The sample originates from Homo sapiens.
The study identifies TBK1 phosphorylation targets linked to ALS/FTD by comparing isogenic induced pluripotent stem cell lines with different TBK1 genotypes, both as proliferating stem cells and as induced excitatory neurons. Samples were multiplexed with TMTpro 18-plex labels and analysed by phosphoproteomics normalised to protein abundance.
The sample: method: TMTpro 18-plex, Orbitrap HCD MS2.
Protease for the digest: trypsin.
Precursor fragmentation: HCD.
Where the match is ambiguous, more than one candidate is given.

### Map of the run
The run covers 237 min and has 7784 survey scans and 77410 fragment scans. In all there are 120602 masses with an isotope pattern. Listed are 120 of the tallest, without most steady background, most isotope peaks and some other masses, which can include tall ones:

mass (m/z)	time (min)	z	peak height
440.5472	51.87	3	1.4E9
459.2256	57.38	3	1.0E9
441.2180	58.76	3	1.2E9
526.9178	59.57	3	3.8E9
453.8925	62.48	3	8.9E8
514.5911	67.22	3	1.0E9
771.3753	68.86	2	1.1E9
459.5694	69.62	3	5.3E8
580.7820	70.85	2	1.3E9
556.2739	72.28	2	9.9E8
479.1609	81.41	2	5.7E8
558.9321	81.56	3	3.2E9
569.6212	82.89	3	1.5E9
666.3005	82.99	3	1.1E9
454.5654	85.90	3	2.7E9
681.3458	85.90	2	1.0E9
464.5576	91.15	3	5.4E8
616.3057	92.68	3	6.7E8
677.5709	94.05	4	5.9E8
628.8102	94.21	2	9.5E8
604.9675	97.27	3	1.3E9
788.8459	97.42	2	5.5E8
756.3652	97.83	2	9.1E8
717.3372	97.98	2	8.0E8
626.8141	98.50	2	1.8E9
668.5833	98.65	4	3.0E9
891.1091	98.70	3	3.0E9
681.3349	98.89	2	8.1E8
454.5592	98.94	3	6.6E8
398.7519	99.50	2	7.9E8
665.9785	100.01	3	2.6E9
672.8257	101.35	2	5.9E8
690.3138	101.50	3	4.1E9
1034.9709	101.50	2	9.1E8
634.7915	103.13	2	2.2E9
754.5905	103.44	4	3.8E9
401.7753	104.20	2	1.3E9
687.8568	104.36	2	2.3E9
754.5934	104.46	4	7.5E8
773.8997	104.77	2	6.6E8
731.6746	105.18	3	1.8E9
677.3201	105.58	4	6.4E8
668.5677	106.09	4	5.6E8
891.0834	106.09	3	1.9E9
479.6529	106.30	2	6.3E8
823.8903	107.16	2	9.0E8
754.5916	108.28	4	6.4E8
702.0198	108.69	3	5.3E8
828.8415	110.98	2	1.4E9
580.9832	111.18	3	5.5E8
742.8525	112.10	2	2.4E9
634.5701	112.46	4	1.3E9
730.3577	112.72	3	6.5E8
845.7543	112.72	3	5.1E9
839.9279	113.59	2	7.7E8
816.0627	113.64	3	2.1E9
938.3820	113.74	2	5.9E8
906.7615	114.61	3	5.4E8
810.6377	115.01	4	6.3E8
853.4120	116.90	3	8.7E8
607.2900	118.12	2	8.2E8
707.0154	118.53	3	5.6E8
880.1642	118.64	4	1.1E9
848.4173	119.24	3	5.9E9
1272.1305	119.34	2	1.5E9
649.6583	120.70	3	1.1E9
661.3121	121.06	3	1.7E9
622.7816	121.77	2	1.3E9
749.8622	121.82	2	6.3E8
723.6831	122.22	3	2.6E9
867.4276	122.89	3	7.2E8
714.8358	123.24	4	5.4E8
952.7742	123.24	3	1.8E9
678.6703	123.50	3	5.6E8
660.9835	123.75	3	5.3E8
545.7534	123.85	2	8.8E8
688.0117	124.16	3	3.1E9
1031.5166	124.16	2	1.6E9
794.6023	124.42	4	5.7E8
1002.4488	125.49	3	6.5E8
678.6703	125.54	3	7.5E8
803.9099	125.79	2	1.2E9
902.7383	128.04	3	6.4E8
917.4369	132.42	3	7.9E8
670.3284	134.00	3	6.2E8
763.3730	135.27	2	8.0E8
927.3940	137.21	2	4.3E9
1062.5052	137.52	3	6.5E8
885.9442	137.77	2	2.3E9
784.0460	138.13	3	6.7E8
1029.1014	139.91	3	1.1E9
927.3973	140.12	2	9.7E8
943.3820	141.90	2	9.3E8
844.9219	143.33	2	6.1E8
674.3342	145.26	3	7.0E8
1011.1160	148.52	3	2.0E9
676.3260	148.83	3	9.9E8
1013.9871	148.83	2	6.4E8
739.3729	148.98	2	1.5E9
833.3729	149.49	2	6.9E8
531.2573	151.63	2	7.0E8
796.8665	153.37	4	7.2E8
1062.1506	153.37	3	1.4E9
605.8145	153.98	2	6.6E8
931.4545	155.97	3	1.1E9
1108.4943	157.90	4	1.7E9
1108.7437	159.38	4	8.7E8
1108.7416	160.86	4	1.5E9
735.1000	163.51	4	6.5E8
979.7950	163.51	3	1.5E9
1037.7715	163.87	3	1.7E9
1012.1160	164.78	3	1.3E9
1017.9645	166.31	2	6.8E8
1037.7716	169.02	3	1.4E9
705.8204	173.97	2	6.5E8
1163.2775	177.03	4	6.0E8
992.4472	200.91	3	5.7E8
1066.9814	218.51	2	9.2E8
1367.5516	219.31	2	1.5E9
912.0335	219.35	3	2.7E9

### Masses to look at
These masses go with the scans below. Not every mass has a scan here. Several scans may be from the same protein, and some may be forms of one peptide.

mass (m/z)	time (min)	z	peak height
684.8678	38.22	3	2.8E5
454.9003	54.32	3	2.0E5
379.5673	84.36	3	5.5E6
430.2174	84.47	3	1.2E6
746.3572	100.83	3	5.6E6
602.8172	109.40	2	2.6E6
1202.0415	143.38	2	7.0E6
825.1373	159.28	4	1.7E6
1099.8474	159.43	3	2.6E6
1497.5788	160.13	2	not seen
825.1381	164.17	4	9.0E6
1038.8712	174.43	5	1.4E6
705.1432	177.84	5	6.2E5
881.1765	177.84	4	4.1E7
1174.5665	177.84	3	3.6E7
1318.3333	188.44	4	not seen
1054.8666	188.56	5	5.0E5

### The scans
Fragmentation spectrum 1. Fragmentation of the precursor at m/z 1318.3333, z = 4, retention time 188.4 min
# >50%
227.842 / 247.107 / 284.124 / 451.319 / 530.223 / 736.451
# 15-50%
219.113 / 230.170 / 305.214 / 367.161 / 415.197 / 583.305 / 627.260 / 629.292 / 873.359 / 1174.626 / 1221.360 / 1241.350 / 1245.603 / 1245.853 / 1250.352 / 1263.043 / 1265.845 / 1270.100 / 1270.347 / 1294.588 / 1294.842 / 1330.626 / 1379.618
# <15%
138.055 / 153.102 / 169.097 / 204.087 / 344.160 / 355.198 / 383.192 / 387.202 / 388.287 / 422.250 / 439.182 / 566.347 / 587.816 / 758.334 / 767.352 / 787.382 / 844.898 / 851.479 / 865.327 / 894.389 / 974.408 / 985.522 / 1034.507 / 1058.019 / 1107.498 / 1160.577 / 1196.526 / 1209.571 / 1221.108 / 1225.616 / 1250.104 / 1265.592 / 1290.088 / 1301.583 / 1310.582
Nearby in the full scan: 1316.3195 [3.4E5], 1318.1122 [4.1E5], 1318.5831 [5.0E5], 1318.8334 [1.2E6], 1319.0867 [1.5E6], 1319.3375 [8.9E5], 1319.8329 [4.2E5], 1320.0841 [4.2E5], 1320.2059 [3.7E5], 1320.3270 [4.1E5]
Possible sequences: {"[TMTpro]-YDS[Phospho]DGDK[TMTpro]SDDLVVDVSNEDPAT[Phospho]PRVS[Phospho]PAHS[Phospho]PPENGLDK[TMTpro]": "long shot, 30%", "[TMTpro]-YDS[Phospho]DGDK[TMTpro]SDDLVVDVS[Phospho]NEDPATPRVS[Phospho]PAHS[Phospho]PPENGLDK[TMTpro]": "long shot, 15%", "[TMTpro]-YDS[Phospho]DGDK[TMTpro]SDDLVVDVS[Phospho]NEDPAT[Phospho]PRVSPAHS[Phospho]PPENGLDK[TMTpro]": "long shot, 10%", "something unlisted": "toss-up, 45%"}
The fragments leave the site open.
Fragment matches, taking the likeliest candidate: {"736.451": "y4", "451.319": "y1", "305.214": "whole tag", "583.305": "b2", "767.352": "b4-H3PO4", "844.898": "b10-H3PO4++", "787.382": "b9-H3PO4++", "865.327": "b4", "1058.019": "b14-H3PO4++", "566.347": "y2"}

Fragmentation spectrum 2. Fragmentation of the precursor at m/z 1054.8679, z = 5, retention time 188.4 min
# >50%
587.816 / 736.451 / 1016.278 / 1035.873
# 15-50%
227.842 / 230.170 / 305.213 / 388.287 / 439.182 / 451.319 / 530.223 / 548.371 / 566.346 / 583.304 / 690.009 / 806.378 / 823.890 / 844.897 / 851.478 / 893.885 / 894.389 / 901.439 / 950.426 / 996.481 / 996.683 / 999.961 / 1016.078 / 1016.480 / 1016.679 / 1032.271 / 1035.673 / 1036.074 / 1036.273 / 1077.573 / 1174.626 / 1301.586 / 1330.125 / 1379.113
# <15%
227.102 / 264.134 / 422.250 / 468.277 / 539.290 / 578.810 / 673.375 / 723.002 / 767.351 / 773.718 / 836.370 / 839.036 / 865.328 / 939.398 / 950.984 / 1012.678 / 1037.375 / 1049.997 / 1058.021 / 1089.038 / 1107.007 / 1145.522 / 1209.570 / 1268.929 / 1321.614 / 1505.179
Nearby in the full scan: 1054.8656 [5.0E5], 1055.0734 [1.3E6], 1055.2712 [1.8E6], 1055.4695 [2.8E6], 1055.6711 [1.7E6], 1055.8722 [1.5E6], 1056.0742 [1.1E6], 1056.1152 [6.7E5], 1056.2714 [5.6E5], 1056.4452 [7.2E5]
Possible sequences: {"[TMTpro]-YDS[Phospho]DGDK[TMTpro]SDDLVVDVSNEDPAT[Phospho]PRVS[Phospho]PAHS[Phospho]PPENGLDK[TMTpro]": "very likely, 85%", "something unlisted": "long shot, 15%"}
Fragment matches: {"736.451": "y4", "451.319": "y1", "894.389": "b10++ isotope", "566.346": "y2", "893.885": "b10++", "1379.113": "b19++", "999.961": "b12++", "844.897": "b10-H3PO4++", "583.304": "b2", "950.426": "b11++", "305.213": "whole tag", "1330.125": "b19-H3PO4++", "901.439": "b11-H3PO4++", "767.351": "b4-H3PO4", "1107.007": "b14++", "1058.021": "b14-H3PO4++", "865.328": "b4", "939.398": "b6-H3PO4", "468.277": "b1", "836.370": "b9++", "578.810": "y8-NH3++", "1037.375": "b6"}

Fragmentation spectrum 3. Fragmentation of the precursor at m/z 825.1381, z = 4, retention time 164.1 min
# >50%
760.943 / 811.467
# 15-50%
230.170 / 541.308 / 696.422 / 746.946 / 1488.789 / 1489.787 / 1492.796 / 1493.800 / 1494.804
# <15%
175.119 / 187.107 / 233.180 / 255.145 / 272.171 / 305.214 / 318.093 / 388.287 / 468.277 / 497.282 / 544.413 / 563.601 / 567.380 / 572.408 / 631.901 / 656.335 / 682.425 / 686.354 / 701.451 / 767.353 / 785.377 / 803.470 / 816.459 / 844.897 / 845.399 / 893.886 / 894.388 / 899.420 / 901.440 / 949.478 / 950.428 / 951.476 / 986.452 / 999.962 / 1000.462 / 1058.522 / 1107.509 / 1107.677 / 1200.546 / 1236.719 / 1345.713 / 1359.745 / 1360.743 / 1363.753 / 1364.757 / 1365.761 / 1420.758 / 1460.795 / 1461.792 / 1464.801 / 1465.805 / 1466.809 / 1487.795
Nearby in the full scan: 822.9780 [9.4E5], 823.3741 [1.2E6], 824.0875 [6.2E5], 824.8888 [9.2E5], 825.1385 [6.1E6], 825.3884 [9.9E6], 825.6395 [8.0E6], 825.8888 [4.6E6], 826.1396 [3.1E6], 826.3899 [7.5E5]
Against scan 2, this peptide measures about 1972.78 Da lighter. The peaks in common include scan 2's b1, b10++, b11++ and b12++.
Possible sequences: {"[TMTpro]-YDS[Phospho]DGDK[TMTpro]SDDLVVDVSNEDPATPR": "near certain, 98%"}
Fragment matches: {"541.308": "y5", "894.388": "b10++ isotope", "986.452": "y9", "845.399": "b10-H3PO4++ isotope", "893.886": "b10++", "305.214": "whole tag", "844.897": "b10-H3PO4++", "272.171": "y2", "950.428": "b11++", "901.440": "b11-H3PO4++", "1000.462": "b12++ isotope", "899.420": "y8", "686.354": "b7-H3PO4++", "255.145": "y2-NH3", "656.335": "y6", "999.962": "b12++", "468.277": "b1", "1200.546": "y11", "767.353": "b4-H3PO4", "175.119": "y1", "785.377": "y7"}

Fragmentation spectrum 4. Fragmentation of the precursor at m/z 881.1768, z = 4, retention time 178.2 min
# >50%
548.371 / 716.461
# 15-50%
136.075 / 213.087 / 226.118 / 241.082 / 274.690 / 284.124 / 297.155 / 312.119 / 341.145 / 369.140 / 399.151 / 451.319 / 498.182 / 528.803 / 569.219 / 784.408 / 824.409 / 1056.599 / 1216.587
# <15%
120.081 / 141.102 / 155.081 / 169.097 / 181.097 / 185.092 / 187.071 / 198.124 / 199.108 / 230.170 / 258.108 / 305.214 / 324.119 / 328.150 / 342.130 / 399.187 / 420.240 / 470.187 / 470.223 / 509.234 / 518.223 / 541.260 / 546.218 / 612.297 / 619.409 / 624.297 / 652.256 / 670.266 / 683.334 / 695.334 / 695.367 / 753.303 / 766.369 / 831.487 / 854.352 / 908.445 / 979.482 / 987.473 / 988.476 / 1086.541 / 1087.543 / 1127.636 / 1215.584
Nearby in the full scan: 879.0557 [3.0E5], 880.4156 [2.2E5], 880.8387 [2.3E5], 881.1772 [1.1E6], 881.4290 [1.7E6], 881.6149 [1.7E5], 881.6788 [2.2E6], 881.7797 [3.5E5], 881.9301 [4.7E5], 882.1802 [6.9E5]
Possible sequences: {"[Acetyl]-S[Phospho]EAGEATTTTTTTLPQAPTEAAAAAPQDPAPK[TMTpro]": "very likely, 90%"}
Fragment matches: {"548.371": "y2", "716.461": "y4", "341.145": "int. PQD", "226.118": "int. PQ", "241.082": "b2-H3PO4", "1056.599": "y7", "312.119": "b3-H3PO4", "498.182": "b5-H3PO4", "213.087": "int. DP", "369.140": "b4-H3PO4", "528.803": "y7++", "451.319": "y1", "274.690": "y2++", "569.219": "b6-H3PO4", "297.155": "int. PQA", "284.124": "int. DPA", "470.223": "int. PTEAA", "399.187": "int. APTE", "185.092": "int. DP-CO", "141.102": "int. AP-CO", "169.097": "int. AP", "619.409": "y3", "831.487": "y5", "541.260": "int. PTEAAA", "181.097": "int. PT-H2O", "198.124": "int. PQ-CO", "187.071": "int. GE", "328.150": "int. PTE", "670.266": "b7-H3PO4", "258.108": "int. EAG", "1127.636": "y8", "509.234": "int. PQDPA", "624.297": "int. PQAPTE", "305.214": "whole tag", "199.108": "int. PT"}

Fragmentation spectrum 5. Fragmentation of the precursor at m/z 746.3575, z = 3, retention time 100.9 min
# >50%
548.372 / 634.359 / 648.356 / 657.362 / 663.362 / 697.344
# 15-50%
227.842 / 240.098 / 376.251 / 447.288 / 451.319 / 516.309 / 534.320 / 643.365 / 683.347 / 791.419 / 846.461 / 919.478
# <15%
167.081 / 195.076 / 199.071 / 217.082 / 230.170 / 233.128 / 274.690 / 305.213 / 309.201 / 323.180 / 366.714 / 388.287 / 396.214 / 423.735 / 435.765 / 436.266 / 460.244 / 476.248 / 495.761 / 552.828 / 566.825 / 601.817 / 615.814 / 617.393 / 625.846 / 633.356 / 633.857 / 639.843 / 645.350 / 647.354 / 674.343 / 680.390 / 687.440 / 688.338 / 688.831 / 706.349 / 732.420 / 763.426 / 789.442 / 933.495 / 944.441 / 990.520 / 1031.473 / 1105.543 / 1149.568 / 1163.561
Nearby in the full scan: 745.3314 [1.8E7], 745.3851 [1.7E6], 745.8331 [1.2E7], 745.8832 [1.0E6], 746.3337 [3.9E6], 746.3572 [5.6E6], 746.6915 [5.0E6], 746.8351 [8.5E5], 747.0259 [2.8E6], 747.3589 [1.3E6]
Possible sequences: {"[TMTpro]-AASEQQADTSGGDS[Phospho]PK[TMTpro]": "near certain, 99%"}
Fragment matches: {"548.372": "y2", "663.362": "b4", "534.320": "b3", "791.419": "b5", "447.288": "b2", "451.319": "y1", "919.478": "b6", "376.251": "b1", "846.461": "y6-H3PO4", "516.309": "b3-H2O", "933.495": "y7-H3PO4", "366.714": "y4-H3PO4++", "423.735": "y6-H3PO4++", "732.420": "y4-H3PO4", "305.213": "whole tag", "617.393": "y3-H3PO4", "1105.543": "b8", "645.350": "b4-H2O", "274.690": "y2++", "1149.568": "y9-H3PO4", "944.441": "y6", "990.520": "b7", "789.442": "y5-H3PO4", "1031.473": "y7", "763.426": "a5", "309.201": "y3-H3PO4++"}

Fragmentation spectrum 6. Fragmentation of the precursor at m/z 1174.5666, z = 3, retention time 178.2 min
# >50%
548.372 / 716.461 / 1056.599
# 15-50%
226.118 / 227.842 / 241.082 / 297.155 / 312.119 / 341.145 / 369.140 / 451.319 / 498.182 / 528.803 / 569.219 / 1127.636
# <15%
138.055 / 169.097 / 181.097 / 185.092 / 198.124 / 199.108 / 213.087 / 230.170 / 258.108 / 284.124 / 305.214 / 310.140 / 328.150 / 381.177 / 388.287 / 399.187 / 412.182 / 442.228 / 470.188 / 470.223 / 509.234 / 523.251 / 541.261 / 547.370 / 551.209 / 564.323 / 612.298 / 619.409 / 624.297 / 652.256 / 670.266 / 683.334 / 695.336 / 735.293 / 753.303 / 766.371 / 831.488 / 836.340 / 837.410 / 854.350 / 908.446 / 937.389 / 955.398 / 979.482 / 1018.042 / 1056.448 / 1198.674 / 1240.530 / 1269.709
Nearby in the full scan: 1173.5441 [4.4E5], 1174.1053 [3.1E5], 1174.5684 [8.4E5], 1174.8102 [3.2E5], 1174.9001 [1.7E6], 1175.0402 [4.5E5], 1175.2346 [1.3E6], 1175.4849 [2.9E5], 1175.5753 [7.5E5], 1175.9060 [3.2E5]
Same neutral mass as scan 4, at another charge and at about the same time. Recurring here: that scan's y1, y2, y3, y4, y5, y7, y7++ and y8.
Possible sequences: {"[Acetyl]-S[Phospho]EAGEATTTTTTTLPQAPTEAAAAAPQDPAPK[TMTpro]": "near certain, 99%"}
Fragment matches: {"548.372": "y2", "716.461": "y4", "1056.599": "y7", "498.182": "b5-H3PO4", "312.119": "b3-H3PO4", "226.118": "int. PQ", "341.145": "int. PQD", "241.082": "b2-H3PO4", "569.219": "b6-H3PO4", "528.803": "y7++", "369.140": "b4-H3PO4", "1127.636": "y8", "451.319": "y1", "297.155": "int. PQA", "399.187": "int. APTE", "831.488": "y5", "541.261": "int. PTEAAA", "670.266": "b7-H3PO4", "213.087": "int. DP", "470.223": "int. PTEAA", "619.409": "y3", "1018.042": "y18++", "185.092": "int. DP-CO", "258.108": "int. EAG", "328.150": "int. PTE", "624.297": "int. PQAPTE", "310.140": "int. PTE-H2O", "169.097": "int. AP", "199.108": "int. PT", "305.214": "whole tag", "509.234": "int. PQDPA", "181.097": "int. PT-H2O", "1198.674": "y9", "284.124": "int. DPA", "198.124": "int. PQ-CO", "412.182": "int. APQD", "381.177": "int. DPAP", "564.323": "y8++", "1269.709": "y10"}

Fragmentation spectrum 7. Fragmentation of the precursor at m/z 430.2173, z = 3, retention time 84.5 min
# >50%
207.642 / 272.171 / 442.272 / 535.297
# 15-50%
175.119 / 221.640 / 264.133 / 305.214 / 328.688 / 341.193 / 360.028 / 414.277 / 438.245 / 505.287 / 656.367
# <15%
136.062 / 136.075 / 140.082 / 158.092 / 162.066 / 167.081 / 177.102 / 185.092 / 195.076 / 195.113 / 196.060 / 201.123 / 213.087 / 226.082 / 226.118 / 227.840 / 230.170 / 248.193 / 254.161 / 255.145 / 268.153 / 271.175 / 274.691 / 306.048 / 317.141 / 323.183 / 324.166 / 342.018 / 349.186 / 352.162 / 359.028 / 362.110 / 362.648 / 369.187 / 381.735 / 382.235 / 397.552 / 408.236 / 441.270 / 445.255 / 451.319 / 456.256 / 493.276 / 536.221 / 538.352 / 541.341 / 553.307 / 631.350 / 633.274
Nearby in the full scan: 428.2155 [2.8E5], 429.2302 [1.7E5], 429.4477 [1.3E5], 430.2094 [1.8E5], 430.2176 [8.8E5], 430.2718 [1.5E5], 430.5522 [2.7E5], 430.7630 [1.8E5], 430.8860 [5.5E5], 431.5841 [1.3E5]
Possible sequences: {"[TMTpro]-HVDPPS[Phospho]PR": "near certain, 99%"}
Fragment matches: {"442.272": "b1", "272.171": "y2", "535.297": "y5-H3PO4", "328.688": "b3++", "438.245": "y4-H3PO4", "221.640": "b1++", "175.119": "y1", "414.277": "a1", "656.367": "b3", "341.193": "y3-H3PO4", "305.214": "whole tag", "268.153": "y5-H3PO4++", "633.274": "y5", "255.145": "y2-NH3", "317.141": "y5++", "158.092": "y1-NH3", "271.175": "b2++", "185.092": "int. DP-CO", "541.341": "b2", "195.113": "int. PP", "213.087": "int. DP", "254.161": "y2-H2O", "536.221": "y4", "362.110": "int. PPS[Phospho]"}

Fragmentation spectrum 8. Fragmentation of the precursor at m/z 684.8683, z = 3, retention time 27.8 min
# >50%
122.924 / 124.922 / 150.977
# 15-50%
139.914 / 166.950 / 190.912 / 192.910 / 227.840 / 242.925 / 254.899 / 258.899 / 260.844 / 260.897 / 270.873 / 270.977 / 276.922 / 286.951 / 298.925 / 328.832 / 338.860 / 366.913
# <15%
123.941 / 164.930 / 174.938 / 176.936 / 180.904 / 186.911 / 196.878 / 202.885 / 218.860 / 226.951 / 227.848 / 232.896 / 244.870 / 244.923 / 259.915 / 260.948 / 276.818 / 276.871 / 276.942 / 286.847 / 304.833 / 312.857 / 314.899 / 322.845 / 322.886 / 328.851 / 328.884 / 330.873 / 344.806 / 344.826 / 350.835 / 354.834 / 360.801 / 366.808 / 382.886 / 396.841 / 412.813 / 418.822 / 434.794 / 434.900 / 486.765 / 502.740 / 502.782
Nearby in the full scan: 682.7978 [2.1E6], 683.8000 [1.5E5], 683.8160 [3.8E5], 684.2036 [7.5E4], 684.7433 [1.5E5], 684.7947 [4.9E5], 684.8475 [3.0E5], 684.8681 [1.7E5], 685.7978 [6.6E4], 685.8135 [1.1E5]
Possible sequences: no peptide assigned

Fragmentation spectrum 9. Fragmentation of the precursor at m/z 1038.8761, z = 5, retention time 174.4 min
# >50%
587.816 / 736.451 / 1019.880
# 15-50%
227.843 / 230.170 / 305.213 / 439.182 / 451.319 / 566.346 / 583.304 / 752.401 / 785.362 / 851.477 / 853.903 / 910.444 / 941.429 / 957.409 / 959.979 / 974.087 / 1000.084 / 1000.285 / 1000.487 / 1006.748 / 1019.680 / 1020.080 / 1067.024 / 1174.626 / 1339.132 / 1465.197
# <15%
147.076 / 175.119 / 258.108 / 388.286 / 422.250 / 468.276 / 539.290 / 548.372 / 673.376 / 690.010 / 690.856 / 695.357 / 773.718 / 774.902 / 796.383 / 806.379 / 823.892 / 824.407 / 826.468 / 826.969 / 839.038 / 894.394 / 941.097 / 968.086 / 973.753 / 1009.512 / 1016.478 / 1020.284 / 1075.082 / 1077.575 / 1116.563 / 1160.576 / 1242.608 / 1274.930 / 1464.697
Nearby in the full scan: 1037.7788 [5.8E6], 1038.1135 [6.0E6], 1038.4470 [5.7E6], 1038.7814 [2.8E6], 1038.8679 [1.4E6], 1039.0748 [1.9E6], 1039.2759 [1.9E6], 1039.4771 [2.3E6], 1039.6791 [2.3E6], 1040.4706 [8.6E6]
Against scan 2, the neutral mass is about 79.96 Da lighter. Recurring here: that scan's b1, b2, y1, y2 and y4. Shifted by that mass, divided by the ion's charge: scan 2's b4 to 785.362, b6 to 957.409, b9++ to 796.383, b10++ to 853.903, b11++ to 910.444.
Possible sequences: {"[TMTpro]-YDSDGDK[TMTpro]SDDLVVDVSNEDPAT[Phospho]PRVS[Phospho]PAHS[Phospho]PPENGLDK[TMTpro]": "likely, 70%", "something unlisted": "long shot, 30%"}
Fragment matches: {"736.451": "y4", "853.903": "b10++", "451.319": "y1", "1339.132": "b19++", "910.444": "b11++", "1067.024": "b14++", "959.979": "b12++", "566.346": "y2", "785.362": "b4", "583.304": "b2", "1465.197": "b22-H3PO4++ isotope", "957.409": "b6", "305.213": "whole tag", "1009.512": "b13++", "468.276": "b1", "796.383": "b9++", "695.357": "b7++", "1464.697": "b22-H3PO4++", "1116.563": "b15++"}

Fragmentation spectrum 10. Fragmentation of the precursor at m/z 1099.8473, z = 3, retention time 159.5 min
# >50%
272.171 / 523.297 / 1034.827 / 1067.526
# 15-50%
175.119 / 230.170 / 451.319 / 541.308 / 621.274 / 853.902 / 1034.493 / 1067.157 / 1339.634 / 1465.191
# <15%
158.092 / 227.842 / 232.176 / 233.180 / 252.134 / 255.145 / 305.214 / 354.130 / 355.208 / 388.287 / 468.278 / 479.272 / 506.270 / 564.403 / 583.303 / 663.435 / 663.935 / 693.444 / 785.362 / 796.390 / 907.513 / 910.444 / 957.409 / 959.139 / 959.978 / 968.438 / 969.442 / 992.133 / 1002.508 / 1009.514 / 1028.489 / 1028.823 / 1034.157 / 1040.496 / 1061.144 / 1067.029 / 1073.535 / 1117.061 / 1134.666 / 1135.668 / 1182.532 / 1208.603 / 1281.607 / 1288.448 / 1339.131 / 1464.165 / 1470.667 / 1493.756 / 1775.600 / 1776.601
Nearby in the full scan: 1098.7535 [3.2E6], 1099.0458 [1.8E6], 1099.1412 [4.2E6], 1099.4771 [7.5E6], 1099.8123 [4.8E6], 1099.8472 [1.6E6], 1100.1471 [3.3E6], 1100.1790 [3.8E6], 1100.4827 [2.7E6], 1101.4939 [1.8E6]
The same neutral mass as scan 3, in a different charge state, but 5 min earlier. A modification may sit on another residue here, which would move the fragments between the two sites. Recurring here: that scan's b1, y1 and y2.
Possible sequences: {"[TMTpro]-YDSDGDK[TMTpro]SDDLVVDVSNEDPAT[Phospho]PR": "near certain, 99%"}
Fragment matches: {"272.171": "y2", "523.297": "y5-H3PO4", "1339.634": "b19++ isotope", "621.274": "y5", "175.119": "y1", "853.902": "b10++", "305.214": "whole tag", "959.978": "b12++", "1339.131": "b19++", "785.362": "b4", "1067.029": "b14++", "583.303": "b2", "255.145": "y2-NH3", "910.444": "b11++", "957.409": "b6", "1009.514": "b13++", "355.208": "y3-H3PO4", "796.390": "b9++", "1182.532": "y11-H3PO4", "1281.607": "b18++", "468.278": "b1", "1493.756": "y14-H3PO4", "969.442": "y9-H3PO4 isotope", "158.092": "y1-NH3", "968.438": "y9-H3PO4"}

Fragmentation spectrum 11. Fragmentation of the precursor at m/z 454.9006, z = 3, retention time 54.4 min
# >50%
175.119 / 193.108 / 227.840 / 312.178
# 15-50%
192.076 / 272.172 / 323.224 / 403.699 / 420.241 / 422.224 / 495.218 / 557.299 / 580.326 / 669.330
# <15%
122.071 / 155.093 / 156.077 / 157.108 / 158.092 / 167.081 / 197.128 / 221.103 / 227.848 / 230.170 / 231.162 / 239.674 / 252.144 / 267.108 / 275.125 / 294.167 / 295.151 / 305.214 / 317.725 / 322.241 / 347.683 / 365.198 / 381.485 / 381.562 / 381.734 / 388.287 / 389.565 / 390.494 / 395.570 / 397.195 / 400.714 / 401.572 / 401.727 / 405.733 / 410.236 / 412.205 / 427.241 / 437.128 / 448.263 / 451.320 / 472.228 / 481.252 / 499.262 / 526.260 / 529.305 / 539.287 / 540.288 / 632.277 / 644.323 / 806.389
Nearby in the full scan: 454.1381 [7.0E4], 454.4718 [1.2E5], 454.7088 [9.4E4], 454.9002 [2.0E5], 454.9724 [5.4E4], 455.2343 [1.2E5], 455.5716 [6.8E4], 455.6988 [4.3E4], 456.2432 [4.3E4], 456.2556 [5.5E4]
Possible sequences: {"[TMTpro]-N[Deamidated]HHELDHR": "near certain, 99%"}
Fragment matches: {"312.178": "y2", "175.119": "y1", "420.241": "b1", "557.299": "b2", "669.330": "y5", "495.218": "int. HELD", "403.699": "y6++", "540.288": "y4", "806.389": "y6", "472.228": "y7++", "158.092": "y1-NH3", "294.167": "y2-H2O", "267.108": "int. HE", "295.151": "y2-NH3", "347.683": "b3++", "412.205": "b4++", "275.125": "int. HH", "539.287": "b2-H2O", "526.260": "b6++", "529.305": "a2", "305.214": "whole tag", "157.108": "y1-H2O"}

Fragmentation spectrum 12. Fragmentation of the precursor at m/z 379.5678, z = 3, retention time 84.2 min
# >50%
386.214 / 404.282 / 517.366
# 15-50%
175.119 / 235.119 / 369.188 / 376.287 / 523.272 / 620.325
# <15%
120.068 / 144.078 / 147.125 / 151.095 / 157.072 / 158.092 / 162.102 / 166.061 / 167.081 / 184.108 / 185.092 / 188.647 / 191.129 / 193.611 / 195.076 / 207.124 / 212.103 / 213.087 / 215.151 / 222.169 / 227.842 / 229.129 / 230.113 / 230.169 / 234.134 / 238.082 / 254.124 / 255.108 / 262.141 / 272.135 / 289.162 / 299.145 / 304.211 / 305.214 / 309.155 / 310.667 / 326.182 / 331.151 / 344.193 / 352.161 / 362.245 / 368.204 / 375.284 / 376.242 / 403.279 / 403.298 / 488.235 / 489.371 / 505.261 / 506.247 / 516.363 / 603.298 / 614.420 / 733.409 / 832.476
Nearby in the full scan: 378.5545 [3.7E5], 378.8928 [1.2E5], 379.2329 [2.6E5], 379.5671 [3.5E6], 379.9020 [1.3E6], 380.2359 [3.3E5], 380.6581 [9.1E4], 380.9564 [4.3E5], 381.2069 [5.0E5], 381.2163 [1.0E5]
Possible sequences: {"[TMTpro]-VLPHPNR": "near certain, 99%"}
Fragment matches: {"386.214": "y3", "517.366": "b2", "404.282": "b1", "620.325": "y5", "175.119": "y1", "376.287": "a1", "369.188": "y3-NH3", "523.272": "y4", "235.119": "int. PH", "305.214": "whole tag", "733.409": "y6", "272.135": "y2-NH3", "207.124": "int. PH-CO", "212.103": "int. PN", "289.162": "y2", "158.092": "y1-NH3", "368.204": "y3-H2O", "489.371": "a2", "262.141": "y4++", "310.667": "y5++", "614.420": "b3", "193.611": "y3++", "506.247": "y4-NH3", "603.298": "y5-NH3", "184.108": "int. PN-CO", "505.261": "y4-H2O", "376.242": "b4++"}

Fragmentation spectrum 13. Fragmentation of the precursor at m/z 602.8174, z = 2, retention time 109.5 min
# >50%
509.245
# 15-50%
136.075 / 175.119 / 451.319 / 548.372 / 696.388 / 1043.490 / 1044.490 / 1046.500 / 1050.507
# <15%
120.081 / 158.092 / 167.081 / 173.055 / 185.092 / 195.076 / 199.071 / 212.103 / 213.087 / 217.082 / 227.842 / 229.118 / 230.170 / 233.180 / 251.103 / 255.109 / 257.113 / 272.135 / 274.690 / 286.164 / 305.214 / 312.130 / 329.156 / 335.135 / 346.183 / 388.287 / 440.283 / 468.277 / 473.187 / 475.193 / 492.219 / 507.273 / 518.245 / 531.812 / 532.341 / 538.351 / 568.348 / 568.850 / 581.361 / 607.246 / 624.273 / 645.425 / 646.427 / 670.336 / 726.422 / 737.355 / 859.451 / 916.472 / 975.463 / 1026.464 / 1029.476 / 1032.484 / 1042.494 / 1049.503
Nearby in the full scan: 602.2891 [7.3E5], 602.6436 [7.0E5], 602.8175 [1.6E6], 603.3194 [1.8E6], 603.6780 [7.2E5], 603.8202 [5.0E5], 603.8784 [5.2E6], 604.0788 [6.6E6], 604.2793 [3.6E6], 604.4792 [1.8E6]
Possible sequences: {"[TMTpro]-YIDYGNR": "near certain, 99%"}
Fragment matches: {"509.245": "y4", "696.388": "b3", "136.075": "imm Y", "175.119": "y1", "468.277": "b1", "229.118": "int. ID", "492.219": "y4-NH3", "305.214": "whole tag", "158.092": "y1-NH3", "272.135": "y2-NH3", "329.156": "y3-NH3", "440.283": "a1", "346.183": "y3", "737.355": "y6", "916.472": "b5", "581.361": "b2", "624.273": "y5", "335.135": "int. YGN", "607.246": "y5-NH3", "859.451": "b4"}

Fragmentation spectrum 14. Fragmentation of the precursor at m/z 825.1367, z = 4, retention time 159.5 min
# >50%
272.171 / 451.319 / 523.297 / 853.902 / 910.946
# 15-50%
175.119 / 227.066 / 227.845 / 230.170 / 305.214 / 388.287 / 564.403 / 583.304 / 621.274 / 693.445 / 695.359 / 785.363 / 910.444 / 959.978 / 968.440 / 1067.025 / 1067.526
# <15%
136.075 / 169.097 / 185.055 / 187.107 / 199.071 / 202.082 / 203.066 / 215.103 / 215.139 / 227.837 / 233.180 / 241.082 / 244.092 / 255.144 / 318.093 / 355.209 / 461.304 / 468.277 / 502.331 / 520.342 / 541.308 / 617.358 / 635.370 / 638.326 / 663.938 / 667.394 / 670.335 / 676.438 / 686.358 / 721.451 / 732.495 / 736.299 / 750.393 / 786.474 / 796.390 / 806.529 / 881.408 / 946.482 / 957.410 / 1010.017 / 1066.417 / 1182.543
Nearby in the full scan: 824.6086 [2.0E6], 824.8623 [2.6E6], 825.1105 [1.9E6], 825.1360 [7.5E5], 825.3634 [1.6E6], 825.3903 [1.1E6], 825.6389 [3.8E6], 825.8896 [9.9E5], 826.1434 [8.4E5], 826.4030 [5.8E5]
Same neutral mass as scan 10, in a different charge state and at about the same time. Recurring here: that scan's b9++, b10++, b11++, b12++, b14++, y1, y2 and y5.
Possible sequences: {"[TMTpro]-YDSDGDK[TMTpro]SDDLVVDVSNEDPAT[Phospho]PR": "near certain, 99%"}
Fragment matches: {"272.171": "y2", "853.902": "b10++", "523.297": "y5-H3PO4", "910.946": "b11++ isotope", "305.214": "whole tag", "910.444": "b11++", "959.978": "b12++", "621.274": "y5", "1067.526": "b14++ isotope", "583.304": "b2", "785.363": "b4", "175.119": "y1", "695.359": "b7++", "1067.025": "b14++", "968.440": "y9-H3PO4", "318.093": "int. DSD", "957.410": "b6", "136.075": "imm Y", "796.390": "b9++", "468.277": "b1", "736.299": "y6", "187.107": "int. VS", "881.408": "y8-H3PO4", "244.092": "int. NE", "185.055": "int. DS-H2O", "202.082": "int. SN", "670.335": "b3", "1066.417": "y9", "215.103": "int. VD", "750.393": "int. DK[TMTpro]SD", "255.144": "y2-NH3", "203.066": "int. DS", "1182.543": "y11-H3PO4", "638.326": "y6-H3PO4", "520.342": "int. K[TMTpro]S", "355.209": "y3-H3PO4", "635.370": "int. DK[TMTpro]S", "502.331": "int. K[TMTpro]S-H2O", "169.097": "int. PA", "686.358": "b7-H2O++", "617.358": "int. DK[TMTpro]S-H2O"}

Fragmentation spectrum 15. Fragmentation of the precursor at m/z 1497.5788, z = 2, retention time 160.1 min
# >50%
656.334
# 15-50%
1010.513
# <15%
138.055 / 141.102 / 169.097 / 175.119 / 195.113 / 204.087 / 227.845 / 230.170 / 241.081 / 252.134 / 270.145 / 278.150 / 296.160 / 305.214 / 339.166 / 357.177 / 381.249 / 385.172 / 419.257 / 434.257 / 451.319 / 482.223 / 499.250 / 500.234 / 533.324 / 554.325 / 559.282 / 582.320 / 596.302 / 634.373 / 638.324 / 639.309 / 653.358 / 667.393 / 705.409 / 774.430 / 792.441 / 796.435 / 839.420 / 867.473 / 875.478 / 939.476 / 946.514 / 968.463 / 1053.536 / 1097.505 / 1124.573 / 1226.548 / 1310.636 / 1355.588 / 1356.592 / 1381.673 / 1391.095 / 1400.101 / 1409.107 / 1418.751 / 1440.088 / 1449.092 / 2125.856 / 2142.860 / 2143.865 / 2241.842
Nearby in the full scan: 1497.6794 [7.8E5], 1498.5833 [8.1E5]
Possible sequences: {"[TMTpro]-NYAGEEEEEGS[Phospho]GSS[Phospho]EGFDPPATDR": "toss-up, 40%", "[TMTpro]-NYAGEEEEEGSGS[Phospho]S[Phospho]EGFDPPATDR": "long shot, 30%", "[TMTpro]-NYAGEEEEEGS[Phospho]GS[Phospho]SEGFDPPATDR": "long shot, 30%"}
The fragments leave the site open.
Fragment matches, taking the likeliest candidate: {"656.334": "y6", "175.119": "y1", "638.324": "y6-H2O", "419.257": "b1", "653.358": "b3", "639.309": "y6-NH3", "839.420": "b5", "582.320": "b2", "169.097": "int. PA", "252.134": "int. PAT-H2O", "968.463": "b6", "482.223": "int. PPATD", "559.282": "y5", "554.325": "a2", "141.102": "int. PA-CO", "1097.505": "b7", "270.145": "int. PAT", "1356.592": "b9 isotope", "1355.588": "b9", "385.172": "int. PATD", "1226.548": "b8", "195.113": "int. PP", "305.214": "whole tag"}

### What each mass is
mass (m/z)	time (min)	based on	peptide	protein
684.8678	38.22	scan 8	unknown	-
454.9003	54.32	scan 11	[TMTpro]-N[Deamidated]HHELDHR	TLE3
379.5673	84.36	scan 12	[TMTpro]-VLPHPNR	YBX3
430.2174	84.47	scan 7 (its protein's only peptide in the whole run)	[TMTpro]-HVDPPS[Phospho]PR	SPATA6 (rests on one peptide)
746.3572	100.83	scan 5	[TMTpro]-AASEQQADTSGGDS[Phospho]PK[TMTpro]	FOXK1
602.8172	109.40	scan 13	[TMTpro]-YIDYGNR	SND1
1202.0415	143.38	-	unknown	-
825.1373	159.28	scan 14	[TMTpro]-YDSDGDK[TMTpro]SDDLVVDVSNEDPAT[Phospho]PR	TLE3
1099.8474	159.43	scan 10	[TMTpro]-YDSDGDK[TMTpro]SDDLVVDVSNEDPAT[Phospho]PR	TLE3
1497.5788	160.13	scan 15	[TMTpro]-NYAGEEEEEGS[Phospho]GSS[Phospho]EGFDPPATDR (site uncertain)	YBX3
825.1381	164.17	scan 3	[TMTpro]-YDS[Phospho]DGDK[TMTpro]SDDLVVDVSNEDPATPR	TLE3
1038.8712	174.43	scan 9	[TMTpro]-YDSDGDK[TMTpro]SDDLVVDVSNEDPAT[Phospho]PRVS[Phospho]PAHS[Phospho]PPENGLDK[TMTpro] (uncertain)	TLE3, if the peptide is right
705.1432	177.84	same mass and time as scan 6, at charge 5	[Acetyl]-S[Phospho]EAGEATTTTTTTLPQAPTEAAAAAPQDPAPK[TMTpro]	YBX3
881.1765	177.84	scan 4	[Acetyl]-S[Phospho]EAGEATTTTTTTLPQAPTEAAAAAPQDPAPK[TMTpro]	YBX3
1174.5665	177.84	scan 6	[Acetyl]-S[Phospho]EAGEATTTTTTTLPQAPTEAAAAAPQDPAPK[TMTpro]	YBX3
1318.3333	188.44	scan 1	[TMTpro]-YDS[Phospho]DGDK[TMTpro]SDDLVVDVSNEDPAT[Phospho]PRVS[Phospho]PAHS[Phospho]PPENGLDK[TMTpro] (only a guess)	TLE3, if the peptide is right
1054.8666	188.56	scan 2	[TMTpro]-YDS[Phospho]DGDK[TMTpro]SDDLVVDVSNEDPAT[Phospho]PRVS[Phospho]PAHS[Phospho]PPENGLDK[TMTpro]	TLE3

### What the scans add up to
- Scans 2, 3, 10, 11 and 14: 3 peptides of Transducin-like enhancer protein 3 (TLE3, Q04726). These scans cover residues 185-192 and 238-275 of its 772 residues. Scans 1 and 9 may belong here too.
- Scans 4, 6, 12 and 15: 3 peptides of Y-box-binding protein 3 (YBX3, P16989). These scans cover residues 2-33, 191-214 and 252-258 of its 372 residues.